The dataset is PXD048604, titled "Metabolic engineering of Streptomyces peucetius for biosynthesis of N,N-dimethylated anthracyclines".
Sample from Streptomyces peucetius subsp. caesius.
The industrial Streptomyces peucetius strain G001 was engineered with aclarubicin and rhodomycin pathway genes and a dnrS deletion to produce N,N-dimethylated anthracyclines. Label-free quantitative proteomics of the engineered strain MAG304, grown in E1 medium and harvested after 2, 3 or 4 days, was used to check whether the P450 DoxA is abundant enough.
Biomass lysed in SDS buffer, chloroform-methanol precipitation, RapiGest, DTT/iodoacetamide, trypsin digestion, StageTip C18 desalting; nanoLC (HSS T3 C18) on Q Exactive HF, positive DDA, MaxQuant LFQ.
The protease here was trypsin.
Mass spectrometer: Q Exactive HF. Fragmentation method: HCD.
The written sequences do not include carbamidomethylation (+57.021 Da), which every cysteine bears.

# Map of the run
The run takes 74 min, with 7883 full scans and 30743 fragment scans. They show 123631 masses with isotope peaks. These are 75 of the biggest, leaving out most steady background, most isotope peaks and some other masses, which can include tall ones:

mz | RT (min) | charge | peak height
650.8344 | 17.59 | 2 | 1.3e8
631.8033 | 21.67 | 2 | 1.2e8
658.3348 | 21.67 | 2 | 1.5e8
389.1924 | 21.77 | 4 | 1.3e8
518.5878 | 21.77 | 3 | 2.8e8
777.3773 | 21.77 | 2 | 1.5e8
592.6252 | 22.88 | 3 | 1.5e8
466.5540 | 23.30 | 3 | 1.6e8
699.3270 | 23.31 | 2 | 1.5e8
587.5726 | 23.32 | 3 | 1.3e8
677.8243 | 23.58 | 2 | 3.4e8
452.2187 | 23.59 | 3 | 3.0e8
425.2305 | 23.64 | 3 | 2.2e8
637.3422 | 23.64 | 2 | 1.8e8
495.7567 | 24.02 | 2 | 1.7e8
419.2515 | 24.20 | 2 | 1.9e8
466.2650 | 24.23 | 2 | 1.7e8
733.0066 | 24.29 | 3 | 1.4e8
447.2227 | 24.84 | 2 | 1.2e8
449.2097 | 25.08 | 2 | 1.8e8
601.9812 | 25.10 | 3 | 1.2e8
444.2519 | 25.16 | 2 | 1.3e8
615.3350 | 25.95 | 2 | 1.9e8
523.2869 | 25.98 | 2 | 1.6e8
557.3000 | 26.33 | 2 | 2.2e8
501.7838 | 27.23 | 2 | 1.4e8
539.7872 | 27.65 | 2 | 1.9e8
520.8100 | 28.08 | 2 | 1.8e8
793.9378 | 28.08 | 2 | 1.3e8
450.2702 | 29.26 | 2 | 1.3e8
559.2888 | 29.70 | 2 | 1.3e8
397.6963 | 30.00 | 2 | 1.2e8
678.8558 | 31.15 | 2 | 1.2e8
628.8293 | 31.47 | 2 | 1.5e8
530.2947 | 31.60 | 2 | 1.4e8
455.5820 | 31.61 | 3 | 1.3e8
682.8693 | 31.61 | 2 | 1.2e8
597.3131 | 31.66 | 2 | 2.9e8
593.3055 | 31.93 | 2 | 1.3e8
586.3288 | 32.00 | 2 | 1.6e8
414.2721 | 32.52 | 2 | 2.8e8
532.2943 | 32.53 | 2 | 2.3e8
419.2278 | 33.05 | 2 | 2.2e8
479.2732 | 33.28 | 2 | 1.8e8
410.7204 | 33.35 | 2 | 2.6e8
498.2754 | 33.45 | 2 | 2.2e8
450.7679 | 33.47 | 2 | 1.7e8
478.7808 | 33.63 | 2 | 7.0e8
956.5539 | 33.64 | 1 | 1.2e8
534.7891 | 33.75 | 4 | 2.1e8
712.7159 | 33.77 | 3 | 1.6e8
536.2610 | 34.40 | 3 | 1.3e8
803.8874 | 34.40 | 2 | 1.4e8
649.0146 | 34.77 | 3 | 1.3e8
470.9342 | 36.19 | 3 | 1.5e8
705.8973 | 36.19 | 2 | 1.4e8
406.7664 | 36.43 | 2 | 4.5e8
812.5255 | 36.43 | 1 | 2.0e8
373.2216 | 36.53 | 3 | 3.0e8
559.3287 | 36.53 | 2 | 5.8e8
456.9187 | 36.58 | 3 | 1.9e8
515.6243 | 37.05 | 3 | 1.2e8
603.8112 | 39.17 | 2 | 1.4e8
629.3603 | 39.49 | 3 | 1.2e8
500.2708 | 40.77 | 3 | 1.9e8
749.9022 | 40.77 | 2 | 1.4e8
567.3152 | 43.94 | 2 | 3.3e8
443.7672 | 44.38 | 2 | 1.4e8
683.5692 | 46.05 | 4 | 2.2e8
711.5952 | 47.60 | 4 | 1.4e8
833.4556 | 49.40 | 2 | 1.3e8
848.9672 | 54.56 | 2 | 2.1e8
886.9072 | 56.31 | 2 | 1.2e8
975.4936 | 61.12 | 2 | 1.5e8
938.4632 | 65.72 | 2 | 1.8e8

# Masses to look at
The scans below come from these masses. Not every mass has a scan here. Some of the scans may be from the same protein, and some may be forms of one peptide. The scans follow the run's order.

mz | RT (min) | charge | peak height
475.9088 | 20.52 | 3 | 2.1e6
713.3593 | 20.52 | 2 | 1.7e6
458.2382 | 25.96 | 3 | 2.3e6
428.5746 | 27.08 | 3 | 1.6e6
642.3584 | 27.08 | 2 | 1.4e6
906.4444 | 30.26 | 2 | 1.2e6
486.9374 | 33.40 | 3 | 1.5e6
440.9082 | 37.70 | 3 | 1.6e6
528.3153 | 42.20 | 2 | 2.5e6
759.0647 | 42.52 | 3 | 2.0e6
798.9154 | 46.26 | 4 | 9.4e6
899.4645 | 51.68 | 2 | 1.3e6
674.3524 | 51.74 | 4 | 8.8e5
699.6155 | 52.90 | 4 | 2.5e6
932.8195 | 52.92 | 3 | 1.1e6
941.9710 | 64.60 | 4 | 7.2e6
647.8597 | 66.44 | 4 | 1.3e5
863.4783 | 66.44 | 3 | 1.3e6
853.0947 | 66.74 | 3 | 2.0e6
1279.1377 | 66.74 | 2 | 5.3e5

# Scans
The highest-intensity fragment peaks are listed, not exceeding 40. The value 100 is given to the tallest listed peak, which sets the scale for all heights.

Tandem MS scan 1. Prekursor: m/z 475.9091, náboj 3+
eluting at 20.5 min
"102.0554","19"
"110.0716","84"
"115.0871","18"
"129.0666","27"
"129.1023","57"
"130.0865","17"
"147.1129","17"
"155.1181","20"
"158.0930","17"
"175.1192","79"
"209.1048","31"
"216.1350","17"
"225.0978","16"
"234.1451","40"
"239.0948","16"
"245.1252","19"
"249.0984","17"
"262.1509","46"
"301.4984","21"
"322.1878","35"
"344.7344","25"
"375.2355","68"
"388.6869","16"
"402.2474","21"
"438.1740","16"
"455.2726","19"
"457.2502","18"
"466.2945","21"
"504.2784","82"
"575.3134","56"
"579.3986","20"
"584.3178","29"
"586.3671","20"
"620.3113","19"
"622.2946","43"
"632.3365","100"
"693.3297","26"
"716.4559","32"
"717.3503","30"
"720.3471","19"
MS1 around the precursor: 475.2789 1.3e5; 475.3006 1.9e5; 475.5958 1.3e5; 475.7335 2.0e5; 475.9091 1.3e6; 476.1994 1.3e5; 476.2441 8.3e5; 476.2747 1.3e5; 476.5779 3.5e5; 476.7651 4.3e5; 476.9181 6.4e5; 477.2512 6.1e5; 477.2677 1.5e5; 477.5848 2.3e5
Proposed peptides:
* IAHAGGDATGAEISR (0.99)
Protein: L-aspartate oxidase (OGH68_20535, A0ABY6IA87)
Peak annotations: y(1) 175.1192, y(2) 262.1509, y(3) 375.2355, y(4) 504.2784, y(5) 575.3134, y(6) 632.3365, b(3) 322.1878, b(7) 622.2946, b(8) 693.3297, y(1)-NH3 158.0930, y(2)-NH3 245.1252, b(9)-H2O++ 388.6869, internal AG 129.0666, internal AH 209.1048, Imm-E 102.0554, Imm-H 110.0716

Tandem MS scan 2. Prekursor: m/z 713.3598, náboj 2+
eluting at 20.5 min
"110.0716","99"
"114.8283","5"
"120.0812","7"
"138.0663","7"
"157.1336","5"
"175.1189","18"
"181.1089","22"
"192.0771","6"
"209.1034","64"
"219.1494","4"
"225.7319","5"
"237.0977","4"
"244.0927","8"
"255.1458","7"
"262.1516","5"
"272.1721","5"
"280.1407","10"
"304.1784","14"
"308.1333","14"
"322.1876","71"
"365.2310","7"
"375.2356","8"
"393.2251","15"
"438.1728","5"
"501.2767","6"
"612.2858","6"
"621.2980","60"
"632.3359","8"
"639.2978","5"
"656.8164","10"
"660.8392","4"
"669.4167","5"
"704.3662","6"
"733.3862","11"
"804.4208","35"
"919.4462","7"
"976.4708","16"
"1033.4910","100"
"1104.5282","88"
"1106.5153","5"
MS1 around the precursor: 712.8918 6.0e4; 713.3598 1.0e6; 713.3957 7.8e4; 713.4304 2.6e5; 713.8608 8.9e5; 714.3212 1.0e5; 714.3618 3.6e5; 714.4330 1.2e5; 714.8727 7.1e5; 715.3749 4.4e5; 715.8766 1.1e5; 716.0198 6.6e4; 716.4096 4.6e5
Same neutral mass as scan 1, in a different charge state and at about the same time. Recurring here: that scan's b(3), y(1), y(2), y(3) and y(6).
Proposed peptides:
* IAHAGGDATGAEISR (0.99)
Protein: L-aspartate oxidase (OGH68_20535, A0ABY6IA87)
Peak annotations: y(1) 175.1189, y(2) 262.1516, y(3) 375.2356, y(6) 632.3359, y(7) 733.3862, y(8) 804.4208, y(9) 919.4462, y(10) 976.4708, y(11) 1033.4910, y(12) 1104.5282, y(13)++ 621.2980, y(14)++ 656.8164, b(3) 322.1876, b(4) 393.2251, b(3)-H2O 304.1784, a(2) 157.1336, a(4) 365.2310, internal AH-CO 181.1089, internal AH 209.1034, internal GDA 244.0927, internal AHA 280.1407, Imm-H 110.0716

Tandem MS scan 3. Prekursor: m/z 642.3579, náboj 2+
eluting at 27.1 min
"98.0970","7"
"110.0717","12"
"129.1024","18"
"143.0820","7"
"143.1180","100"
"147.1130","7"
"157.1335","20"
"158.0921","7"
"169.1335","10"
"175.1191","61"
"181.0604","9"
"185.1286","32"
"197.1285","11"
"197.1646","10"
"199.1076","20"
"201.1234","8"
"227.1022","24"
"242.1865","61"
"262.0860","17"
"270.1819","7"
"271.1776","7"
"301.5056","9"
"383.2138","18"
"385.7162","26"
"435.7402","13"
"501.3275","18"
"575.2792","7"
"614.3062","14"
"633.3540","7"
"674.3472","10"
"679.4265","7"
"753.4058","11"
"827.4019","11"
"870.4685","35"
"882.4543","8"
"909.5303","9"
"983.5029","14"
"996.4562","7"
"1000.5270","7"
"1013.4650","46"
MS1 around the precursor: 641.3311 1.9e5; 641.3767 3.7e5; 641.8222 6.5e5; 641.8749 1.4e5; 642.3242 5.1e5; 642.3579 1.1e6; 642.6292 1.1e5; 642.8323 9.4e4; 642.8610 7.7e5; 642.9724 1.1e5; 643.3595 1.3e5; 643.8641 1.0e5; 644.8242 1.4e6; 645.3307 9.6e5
Proposed peptides:
* ALVTEGPDAVRR (0.85)
Protein: L-aspartate oxidase (OGH68_20535, A0ABY6IA87)
Peak annotations: y(1) 175.1191, y(4) 501.3275, y(7)++ 385.7162, y(9) 1000.5270, b(2) 185.1286, y(1)-NH3 158.0921, y(7)-NH3 753.4058, y(8)-NH3 882.4543, y(9)-NH3 983.5029, a(2) 157.1335, prec-H2O++ 633.3540

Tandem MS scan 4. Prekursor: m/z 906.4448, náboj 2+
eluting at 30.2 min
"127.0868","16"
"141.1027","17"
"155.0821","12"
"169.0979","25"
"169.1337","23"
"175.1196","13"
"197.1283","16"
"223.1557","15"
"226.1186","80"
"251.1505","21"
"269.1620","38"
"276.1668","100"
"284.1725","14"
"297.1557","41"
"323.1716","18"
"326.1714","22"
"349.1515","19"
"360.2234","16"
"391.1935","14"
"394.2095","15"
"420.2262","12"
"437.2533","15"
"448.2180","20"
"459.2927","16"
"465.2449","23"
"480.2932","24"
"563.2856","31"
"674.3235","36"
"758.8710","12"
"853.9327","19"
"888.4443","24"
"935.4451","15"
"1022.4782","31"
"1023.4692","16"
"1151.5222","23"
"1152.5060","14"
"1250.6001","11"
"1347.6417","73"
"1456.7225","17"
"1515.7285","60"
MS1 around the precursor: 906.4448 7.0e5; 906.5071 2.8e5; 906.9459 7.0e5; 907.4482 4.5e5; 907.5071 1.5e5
Proposed peptides:
* APGAPAPVESGSSEAIDTR (0.99)
Peak annotations: y(1) 175.1196, y(2) 276.1668, y(3) 391.1935, y(9) 935.4451, y(10) 1022.4782, y(11) 1151.5222, y(12) 1250.6001, y(13) 1347.6417, y(13)++ 674.3235, y(15) 1515.7285, b(2) 169.0979, b(3) 226.1186, b(4) 297.1557, b(5) 394.2095, b(6) 465.2449, a(2) 141.1027, a(4) 269.1620, a(6) 437.2533, internal PG-CO 127.0868, internal PG 155.0821, internal PV-CO 169.1337, internal PV 197.1283, internal PGAP 323.1716, internal PVE 326.1714

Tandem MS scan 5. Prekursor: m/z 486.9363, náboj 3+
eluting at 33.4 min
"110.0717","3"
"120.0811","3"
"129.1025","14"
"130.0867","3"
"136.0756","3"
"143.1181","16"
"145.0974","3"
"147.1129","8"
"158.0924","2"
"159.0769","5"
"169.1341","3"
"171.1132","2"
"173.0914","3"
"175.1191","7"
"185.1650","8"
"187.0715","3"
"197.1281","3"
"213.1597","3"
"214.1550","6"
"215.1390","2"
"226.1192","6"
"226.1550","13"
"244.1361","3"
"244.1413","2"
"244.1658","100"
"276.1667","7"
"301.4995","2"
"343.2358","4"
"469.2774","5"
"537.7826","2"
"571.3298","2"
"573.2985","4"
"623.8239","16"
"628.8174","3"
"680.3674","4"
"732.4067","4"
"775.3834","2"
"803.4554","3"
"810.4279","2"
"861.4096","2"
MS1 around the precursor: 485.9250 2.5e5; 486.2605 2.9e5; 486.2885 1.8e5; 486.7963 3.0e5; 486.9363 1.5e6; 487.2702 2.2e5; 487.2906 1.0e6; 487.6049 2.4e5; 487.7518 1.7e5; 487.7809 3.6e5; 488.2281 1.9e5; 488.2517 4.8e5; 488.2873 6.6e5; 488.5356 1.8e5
Proposed peptides:
* VLTAAALEREETR (0.99)
Protein: L-aspartate oxidase (OGH68_20535, A0ABY6IA87)
Peak annotations: y(1) 175.1191, y(2) 276.1667, y(9)++ 537.7826, y(10)++ 573.2985, y(11)++ 623.8239, y(12)++ 680.3674, b(2) 213.1597, y(1)-NH3 158.0924, a(2) 185.1650

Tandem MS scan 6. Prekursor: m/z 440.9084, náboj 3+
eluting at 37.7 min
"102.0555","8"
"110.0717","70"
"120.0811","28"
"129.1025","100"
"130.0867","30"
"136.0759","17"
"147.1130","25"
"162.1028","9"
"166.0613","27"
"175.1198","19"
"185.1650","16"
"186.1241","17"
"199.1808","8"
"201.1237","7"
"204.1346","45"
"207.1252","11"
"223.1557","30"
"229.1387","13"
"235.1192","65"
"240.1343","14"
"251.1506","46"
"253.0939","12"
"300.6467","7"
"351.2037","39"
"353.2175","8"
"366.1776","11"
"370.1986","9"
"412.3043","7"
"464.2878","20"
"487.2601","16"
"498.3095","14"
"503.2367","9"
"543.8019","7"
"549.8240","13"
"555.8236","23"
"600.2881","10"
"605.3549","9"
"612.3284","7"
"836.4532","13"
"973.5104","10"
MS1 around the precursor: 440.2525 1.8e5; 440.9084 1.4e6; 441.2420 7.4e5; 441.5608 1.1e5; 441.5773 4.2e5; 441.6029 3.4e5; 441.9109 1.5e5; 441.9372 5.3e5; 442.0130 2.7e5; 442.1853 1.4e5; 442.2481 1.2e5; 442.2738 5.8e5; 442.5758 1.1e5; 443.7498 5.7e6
Proposed peptides:
* PHLHDEKIFGK (0.99)
Peak annotations: y(1) 147.1130, y(2) 204.1346, y(3) 351.2037, y(4) 464.2878, y(7) 836.4532, y(8) 973.5104, y(8)++ 487.2601, y(9)++ 543.8019, y(10)++ 612.3284, b(2) 235.1192, b(5) 600.2881, b(5)++ 300.6467, y(1)-H2O 129.1025, y(1)-NH3 130.0867, y(2)-H2O 186.1241, a(2) 207.1252, internal HL-CO 223.1557, internal HL 251.1506, internal HD 253.0939, internal LHD 366.1776, internal HLHD 503.2367, Imm-E 102.0555, Imm-H 110.0717, Imm-F 120.0811

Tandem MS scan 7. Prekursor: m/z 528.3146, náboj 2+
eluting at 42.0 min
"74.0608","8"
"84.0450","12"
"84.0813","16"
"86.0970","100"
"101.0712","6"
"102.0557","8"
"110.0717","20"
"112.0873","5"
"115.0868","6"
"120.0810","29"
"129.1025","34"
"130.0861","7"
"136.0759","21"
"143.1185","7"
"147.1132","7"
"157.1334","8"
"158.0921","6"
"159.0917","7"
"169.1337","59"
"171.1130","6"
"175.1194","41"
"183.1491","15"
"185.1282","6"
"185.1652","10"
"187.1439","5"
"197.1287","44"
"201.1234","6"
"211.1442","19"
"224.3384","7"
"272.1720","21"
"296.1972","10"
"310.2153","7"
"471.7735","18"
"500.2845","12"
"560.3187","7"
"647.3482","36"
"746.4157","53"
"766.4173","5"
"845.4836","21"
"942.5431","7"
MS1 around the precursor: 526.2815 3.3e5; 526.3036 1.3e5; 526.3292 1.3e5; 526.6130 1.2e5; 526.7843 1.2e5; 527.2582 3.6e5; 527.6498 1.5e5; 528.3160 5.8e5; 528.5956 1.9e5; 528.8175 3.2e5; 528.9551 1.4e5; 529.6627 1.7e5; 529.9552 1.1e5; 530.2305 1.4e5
Proposed peptides:
* IPVVSNLTGR (0.50)
* LPVVSNLTGR (0.50)
These differ only by I and L, which have the same mass.
Peak annotations under the best match: y(1) 175.1194, y(5) 560.3187, y(6) 647.3482, y(7) 746.4157, y(8) 845.4836, y(9) 942.5431, y(9)++ 471.7735, b(2) 211.1442, b(3) 310.2153, y(1)-NH3 158.0921, a(2) 183.1491, internal PV-CO 169.1337, internal PV 197.1287, internal PVV 296.1972, Imm-T 74.0608, Imm-L/I 86.0970, Imm-R-NH3 112.0873

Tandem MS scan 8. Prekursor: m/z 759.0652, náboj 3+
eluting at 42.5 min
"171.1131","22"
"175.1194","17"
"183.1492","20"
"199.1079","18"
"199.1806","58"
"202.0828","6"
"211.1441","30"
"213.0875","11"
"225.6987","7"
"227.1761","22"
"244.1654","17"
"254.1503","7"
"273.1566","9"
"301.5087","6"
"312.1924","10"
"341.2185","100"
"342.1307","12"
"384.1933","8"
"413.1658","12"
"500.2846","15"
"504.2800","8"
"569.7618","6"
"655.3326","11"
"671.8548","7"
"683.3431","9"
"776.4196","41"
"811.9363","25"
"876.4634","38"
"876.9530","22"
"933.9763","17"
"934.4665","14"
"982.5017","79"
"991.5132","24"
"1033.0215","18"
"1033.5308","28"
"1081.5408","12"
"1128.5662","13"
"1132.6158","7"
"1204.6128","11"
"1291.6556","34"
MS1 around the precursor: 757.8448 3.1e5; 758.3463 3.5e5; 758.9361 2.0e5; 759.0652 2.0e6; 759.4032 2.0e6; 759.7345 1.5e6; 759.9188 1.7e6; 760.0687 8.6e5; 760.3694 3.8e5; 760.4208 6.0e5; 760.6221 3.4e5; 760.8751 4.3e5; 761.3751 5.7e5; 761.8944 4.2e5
Proposed peptides:
* LPTPDEAPLGRPAPAYEVPER (0.98)
Peak annotations: y(1) 175.1194, y(4) 500.2846, y(10) 1128.5662, y(14)++ 776.4196, y(15)++ 811.9363, y(16)++ 876.4634, y(17)++ 933.9763, y(18)++ 982.5017, y(18)+++ 655.3326, y(19)++ 1033.0215, y(20)++ 1081.5408, b(2) 211.1441, b(3) 312.1924, b(10) 991.5132, y(3)-NH3 384.1933, a(2) 183.1492, internal LG 171.1131, internal PT 199.1079, internal PD 213.0875, internal PDE 342.1307, internal PDEA 413.1658, y(19)++ M+1 1033.5308

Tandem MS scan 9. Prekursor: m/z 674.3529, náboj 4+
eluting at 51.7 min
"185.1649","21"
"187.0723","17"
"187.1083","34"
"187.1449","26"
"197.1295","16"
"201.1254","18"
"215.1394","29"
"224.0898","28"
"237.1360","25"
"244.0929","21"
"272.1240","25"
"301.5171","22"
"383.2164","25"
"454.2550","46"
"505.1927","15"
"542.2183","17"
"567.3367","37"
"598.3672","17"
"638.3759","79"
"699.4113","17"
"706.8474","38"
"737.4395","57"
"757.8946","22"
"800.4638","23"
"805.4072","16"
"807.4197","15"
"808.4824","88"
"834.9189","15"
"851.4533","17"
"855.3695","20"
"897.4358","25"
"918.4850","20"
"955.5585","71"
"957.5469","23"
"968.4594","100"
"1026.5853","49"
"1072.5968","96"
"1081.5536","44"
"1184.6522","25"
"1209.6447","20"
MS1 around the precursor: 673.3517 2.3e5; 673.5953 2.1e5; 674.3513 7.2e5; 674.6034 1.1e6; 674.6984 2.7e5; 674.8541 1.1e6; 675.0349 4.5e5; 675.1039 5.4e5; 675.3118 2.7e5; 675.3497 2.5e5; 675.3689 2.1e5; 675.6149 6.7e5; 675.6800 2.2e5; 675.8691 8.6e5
Proposed peptides:
* ILTHCNTGALVSGGEGTAFAVALAAHR (0.95)
Peak annotations: y(3) 383.2164, y(4) 454.2550, y(5) 567.3367, y(6) 638.3759, y(7) 737.4395, y(8) 808.4824, y(9) 955.5585, y(10) 1026.5853, y(12) 1184.6522, y(16)++ 757.8946, y(17)++ 807.4197, b(8) 897.4358, b(9) 968.4594, b(10) 1081.5536, b(17)++ 834.9189, internal GE 187.0723, internal VS 187.1083, internal LT-CO 187.1449, internal LT-H2O 197.1295, internal LT 215.1394, internal GGE 244.0929

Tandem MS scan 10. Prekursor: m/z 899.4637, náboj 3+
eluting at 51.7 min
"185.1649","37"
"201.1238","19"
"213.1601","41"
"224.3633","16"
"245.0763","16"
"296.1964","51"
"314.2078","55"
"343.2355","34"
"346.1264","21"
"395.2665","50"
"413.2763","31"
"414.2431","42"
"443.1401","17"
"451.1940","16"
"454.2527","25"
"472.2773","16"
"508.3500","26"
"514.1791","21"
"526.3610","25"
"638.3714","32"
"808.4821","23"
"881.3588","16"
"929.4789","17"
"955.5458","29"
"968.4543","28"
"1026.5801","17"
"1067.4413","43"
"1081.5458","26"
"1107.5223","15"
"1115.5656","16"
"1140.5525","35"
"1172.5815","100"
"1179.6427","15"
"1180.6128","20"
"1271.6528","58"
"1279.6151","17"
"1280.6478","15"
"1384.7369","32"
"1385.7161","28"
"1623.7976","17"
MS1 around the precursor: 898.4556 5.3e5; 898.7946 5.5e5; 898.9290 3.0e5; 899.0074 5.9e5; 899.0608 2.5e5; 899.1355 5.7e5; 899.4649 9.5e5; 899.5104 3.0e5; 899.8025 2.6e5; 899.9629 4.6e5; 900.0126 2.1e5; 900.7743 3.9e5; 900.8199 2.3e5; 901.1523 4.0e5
Proposed peptides:
* ILTHCNTGALVSGGEGTAFAVALAAHR at M+2 (0.85)
* LLTHCNTGALVSGGEGTAFAVALAAHR at M+2 (0.05)
These differ only by I and L, which have the same mass.
Peak annotations under the best match: y(4) 454.2527, y(6) 638.3714, y(8) 808.4821, y(9) 955.5458, y(10) 1026.5801, y(23)++ 1115.5656, b(9) 968.4543, b(10) 1081.5458, b(11) 1180.6128

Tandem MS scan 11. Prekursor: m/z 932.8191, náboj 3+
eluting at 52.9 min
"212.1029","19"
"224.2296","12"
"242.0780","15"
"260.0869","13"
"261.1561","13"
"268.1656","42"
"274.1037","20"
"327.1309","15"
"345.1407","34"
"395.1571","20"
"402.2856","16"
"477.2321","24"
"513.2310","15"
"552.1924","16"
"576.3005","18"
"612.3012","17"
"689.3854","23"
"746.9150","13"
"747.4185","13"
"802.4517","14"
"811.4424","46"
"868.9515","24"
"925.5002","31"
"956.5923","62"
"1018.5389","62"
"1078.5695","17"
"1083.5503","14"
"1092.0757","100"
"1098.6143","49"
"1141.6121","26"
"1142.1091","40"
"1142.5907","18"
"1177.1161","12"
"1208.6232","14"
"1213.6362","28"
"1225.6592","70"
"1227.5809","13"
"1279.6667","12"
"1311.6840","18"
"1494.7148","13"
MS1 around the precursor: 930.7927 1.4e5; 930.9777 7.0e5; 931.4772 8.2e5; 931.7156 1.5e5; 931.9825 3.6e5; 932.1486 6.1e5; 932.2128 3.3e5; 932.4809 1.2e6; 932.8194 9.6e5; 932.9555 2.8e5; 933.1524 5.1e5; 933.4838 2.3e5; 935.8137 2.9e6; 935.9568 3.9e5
Proposed peptides:
* ATGDPAVFWLDEGRAHDAQLIEKVR at M+2 (0.99)
Peak annotations: y(3) 402.2856, y(8) 956.5923, y(13)++ 746.9150, y(14)++ 811.4424, y(15)++ 868.9515, y(16)++ 925.5002, y(17)++ 1018.5389, y(18)++ 1092.0757, y(19)++ 1141.6121, y(20)++ 1177.1161, y(21)++ 1225.6592, y(23)++ 1311.6840, b(4) 345.1407, b(6) 513.2310, b(7) 612.3012, y(14)-H2O++ 802.4517, y(18)-NH3++ 1083.5503, b(3)-H2O 212.1029, b(4)-H2O 327.1309, internal PAV 268.1656, internal TGD 274.1037, y(13)++ M+1 747.4185, y(19)++ M+1 1142.1091

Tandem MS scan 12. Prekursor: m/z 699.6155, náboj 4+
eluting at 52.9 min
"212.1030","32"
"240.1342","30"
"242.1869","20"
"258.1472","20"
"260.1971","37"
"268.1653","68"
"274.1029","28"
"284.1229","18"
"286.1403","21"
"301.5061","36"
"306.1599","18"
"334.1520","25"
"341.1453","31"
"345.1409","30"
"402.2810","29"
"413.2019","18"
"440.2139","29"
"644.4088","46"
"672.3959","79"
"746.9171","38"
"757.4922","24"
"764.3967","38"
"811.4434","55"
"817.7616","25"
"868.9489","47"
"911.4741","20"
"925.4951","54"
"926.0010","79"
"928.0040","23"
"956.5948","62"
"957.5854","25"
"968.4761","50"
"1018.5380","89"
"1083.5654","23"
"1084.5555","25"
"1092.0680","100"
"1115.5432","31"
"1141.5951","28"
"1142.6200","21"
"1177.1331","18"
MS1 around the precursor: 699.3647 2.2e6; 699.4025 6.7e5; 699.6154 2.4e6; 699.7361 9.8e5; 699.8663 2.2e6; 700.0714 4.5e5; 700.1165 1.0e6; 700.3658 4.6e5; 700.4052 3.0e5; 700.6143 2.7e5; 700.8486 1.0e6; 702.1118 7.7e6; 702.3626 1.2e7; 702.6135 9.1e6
Proposed peptides:
* ATGDPAVFWLDEGRAHDAQLIEKVR at M+1 (0.99)
Peak annotations: y(3) 402.2810, y(5) 644.4088, y(6) 757.4922, y(8) 956.5948, y(13)++ 746.9171, y(14)++ 811.4434, y(15)++ 868.9489, y(16)++ 925.4951, y(17)++ 1018.5380, y(18)++ 1092.0680, y(19)++ 1141.5951, y(20)++ 1177.1331, b(4) 345.1409, y(18)-NH3++ 1083.5654, b(3)-H2O 212.1030, internal PAV 268.1653, internal TGD 274.1029, internal DPA 284.1229, internal FW-CO 306.1599, internal FW 334.1520, internal GDPA 341.1453, y(16)++ M+1 926.0010

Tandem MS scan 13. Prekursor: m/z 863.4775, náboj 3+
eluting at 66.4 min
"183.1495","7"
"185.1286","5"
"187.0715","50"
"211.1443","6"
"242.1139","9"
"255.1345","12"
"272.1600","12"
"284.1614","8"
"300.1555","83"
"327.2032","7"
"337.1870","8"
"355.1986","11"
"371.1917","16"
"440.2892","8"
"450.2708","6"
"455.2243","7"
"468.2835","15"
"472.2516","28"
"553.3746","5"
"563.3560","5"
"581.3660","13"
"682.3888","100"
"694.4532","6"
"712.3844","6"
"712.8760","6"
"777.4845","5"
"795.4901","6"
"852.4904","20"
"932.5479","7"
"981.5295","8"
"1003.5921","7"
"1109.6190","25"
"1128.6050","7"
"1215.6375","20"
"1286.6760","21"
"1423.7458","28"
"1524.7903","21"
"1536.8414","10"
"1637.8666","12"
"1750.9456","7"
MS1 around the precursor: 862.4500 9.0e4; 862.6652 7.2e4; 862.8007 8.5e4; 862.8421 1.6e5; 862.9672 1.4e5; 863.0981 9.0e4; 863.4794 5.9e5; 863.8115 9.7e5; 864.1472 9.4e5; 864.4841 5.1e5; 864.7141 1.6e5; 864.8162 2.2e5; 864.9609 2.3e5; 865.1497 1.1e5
Proposed peptides:
* DALAPGSLLLLTHASFEGIPLPAER (0.99)
Peak annotations: y(4) 472.2516, y(6) 682.3888, y(8) 852.4904, y(9) 981.5295, y(10) 1128.6050, y(11) 1215.6375, y(12) 1286.6760, y(13) 1423.7458, y(14) 1524.7903, y(15) 1637.8666, y(16) 1750.9456, y(21)++ 1109.6190, b(2) 187.0715, b(3) 300.1555, b(4) 371.1917, y(4)-NH3 455.2243, a(3) 272.1600, internal IP-CO 183.1495, internal AL 185.1286, internal IP 211.1443, internal PGS 242.1139, internal PGSL 355.1986, internal PGSLL 468.2835, internal PGSLLL 581.3660

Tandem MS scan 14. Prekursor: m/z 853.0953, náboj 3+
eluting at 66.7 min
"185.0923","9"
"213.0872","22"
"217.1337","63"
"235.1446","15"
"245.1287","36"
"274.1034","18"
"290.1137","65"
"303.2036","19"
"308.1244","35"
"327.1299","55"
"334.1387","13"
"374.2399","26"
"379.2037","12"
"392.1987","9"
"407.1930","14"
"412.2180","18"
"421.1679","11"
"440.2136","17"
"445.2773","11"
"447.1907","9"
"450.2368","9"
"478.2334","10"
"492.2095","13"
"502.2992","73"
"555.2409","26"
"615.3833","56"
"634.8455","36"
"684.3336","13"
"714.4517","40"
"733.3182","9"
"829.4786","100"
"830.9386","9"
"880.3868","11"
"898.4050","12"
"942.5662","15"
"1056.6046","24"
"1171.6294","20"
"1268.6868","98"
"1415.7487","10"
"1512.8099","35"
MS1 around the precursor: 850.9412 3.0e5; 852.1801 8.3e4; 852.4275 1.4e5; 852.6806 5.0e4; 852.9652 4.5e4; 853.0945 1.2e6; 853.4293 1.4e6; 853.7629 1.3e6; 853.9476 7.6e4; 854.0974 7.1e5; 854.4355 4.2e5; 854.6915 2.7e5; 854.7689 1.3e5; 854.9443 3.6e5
Proposed peptides:
* GSYVASDAFFPFPDNIDVLGAAGVK (0.99)
Peak annotations: y(3) 303.2036, y(4) 374.2399, y(5) 445.2773, y(6) 502.2992, y(7) 615.3833, y(8) 714.4517, y(9) 829.4786, y(10) 942.5662, y(11) 1056.6046, y(12) 1171.6294, y(13) 1268.6868, y(13)++ 634.8455, y(14) 1415.7487, y(15) 1512.8099, b(3) 308.1244, b(4) 407.1930, b(5) 478.2334, b(3)-H2O 290.1137, b(8)-H2O 733.3182, b(9)-H2O 880.3868, a(5) 450.2368, internal PD-CO 185.0923, internal PD 213.0872, internal FP-CO 217.1337, internal FP 245.1287, internal ASD 274.1034, internal PDN 327.1299, internal DAF 334.1387, internal FFP 392.1987, internal PDNI 440.2136, internal PDNID 555.2409, internal PFPDNI 684.3336

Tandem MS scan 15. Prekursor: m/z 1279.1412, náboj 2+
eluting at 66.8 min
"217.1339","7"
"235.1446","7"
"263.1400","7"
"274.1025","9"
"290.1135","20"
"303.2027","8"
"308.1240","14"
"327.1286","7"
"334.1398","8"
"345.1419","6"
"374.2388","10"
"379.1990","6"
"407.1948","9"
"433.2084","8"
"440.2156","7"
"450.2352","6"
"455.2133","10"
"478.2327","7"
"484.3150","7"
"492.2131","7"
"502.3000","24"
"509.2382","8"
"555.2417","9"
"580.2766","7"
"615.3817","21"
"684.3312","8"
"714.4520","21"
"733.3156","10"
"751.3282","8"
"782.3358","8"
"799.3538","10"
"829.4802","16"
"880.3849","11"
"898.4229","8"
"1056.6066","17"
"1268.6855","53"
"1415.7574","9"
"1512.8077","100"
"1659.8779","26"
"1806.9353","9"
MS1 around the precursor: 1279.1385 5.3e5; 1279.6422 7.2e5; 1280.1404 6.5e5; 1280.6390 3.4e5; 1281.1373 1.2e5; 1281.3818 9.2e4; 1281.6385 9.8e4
The same neutral mass as scan 14, in a different charge state and at about the same time. Recurring here: that scan's y(6), y(7), y(8), y(9), y(11), y(13), y(14) and y(15).
Proposed peptides:
* GSYVASDAFFPFPDNIDVLGAAGVK (0.99)
Peak annotations: y(3) 303.2027, y(4) 374.2388, y(6) 502.3000, y(7) 615.3817, y(8) 714.4520, y(9) 829.4802, y(11) 1056.6066, y(13) 1268.6855, y(14) 1415.7574, y(15) 1512.8077, y(16) 1659.8779, y(17) 1806.9353, b(3) 308.1240, b(4) 407.1948, b(5) 478.2327, b(8) 751.3282, b(3)-H2O 290.1135, b(8)-H2O 733.3156, b(9)-H2O 880.3849, a(4) 379.1990, a(5) 450.2352, internal YV-CO 235.1446, internal YV 263.1400, internal ASD 274.1025, internal PDN 327.1286, internal DAF 334.1398, internal ASDA 345.1419, internal PDNI 440.2156, internal PDNID 555.2417, internal PFPDNI 684.3312

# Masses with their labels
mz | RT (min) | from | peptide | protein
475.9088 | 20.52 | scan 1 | IAHAGGDATGAEISR | L-aspartate oxidase (A0ABY6IA87)
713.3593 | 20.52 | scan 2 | IAHAGGDATGAEISR | L-aspartate oxidase (A0ABY6IA87)
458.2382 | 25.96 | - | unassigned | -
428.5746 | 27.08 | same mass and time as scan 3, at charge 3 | ALVTEGPDAVRR | L-aspartate oxidase (A0ABY6IA87)
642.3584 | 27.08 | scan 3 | ALVTEGPDAVRR | L-aspartate oxidase (A0ABY6IA87)
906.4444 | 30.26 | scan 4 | APGAPAPVESGSSEAIDTR | -
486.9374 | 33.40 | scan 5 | VLTAAALEREETR | L-aspartate oxidase (A0ABY6IA87)
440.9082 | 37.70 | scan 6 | PHLHDEKIFGK | -
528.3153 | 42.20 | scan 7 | IPVVSNLTGR (I or L uncertain) | -
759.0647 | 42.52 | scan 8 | LPTPDEAPLGRPAPAYEVPER | -
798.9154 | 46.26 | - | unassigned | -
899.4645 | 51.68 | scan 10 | ILTHCNTGALVSGGEGTAFAVALAAHR at M+2 | -
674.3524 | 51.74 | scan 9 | ILTHCNTGALVSGGEGTAFAVALAAHR | -
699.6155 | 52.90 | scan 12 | ATGDPAVFWLDEGRAHDAQLIEKVR at M+1 | -
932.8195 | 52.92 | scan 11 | ATGDPAVFWLDEGRAHDAQLIEKVR at M+2 | -
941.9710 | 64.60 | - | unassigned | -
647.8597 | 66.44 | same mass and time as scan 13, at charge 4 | DALAPGSLLLLTHASFEGIPLPAER | -
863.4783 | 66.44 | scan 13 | DALAPGSLLLLTHASFEGIPLPAER | -
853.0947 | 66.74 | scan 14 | GSYVASDAFFPFPDNIDVLGAAGVK | -
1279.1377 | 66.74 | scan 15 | GSYVASDAFFPFPDNIDVLGAAGVK | -

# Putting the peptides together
- Scans 1, 2, 3 and 5: 3 peptides of L-aspartate oxidase (OGH68_20535, A0ABY6IA87). These scans cover residues 94-105, 135-149 and 503-515 of its 570 residues.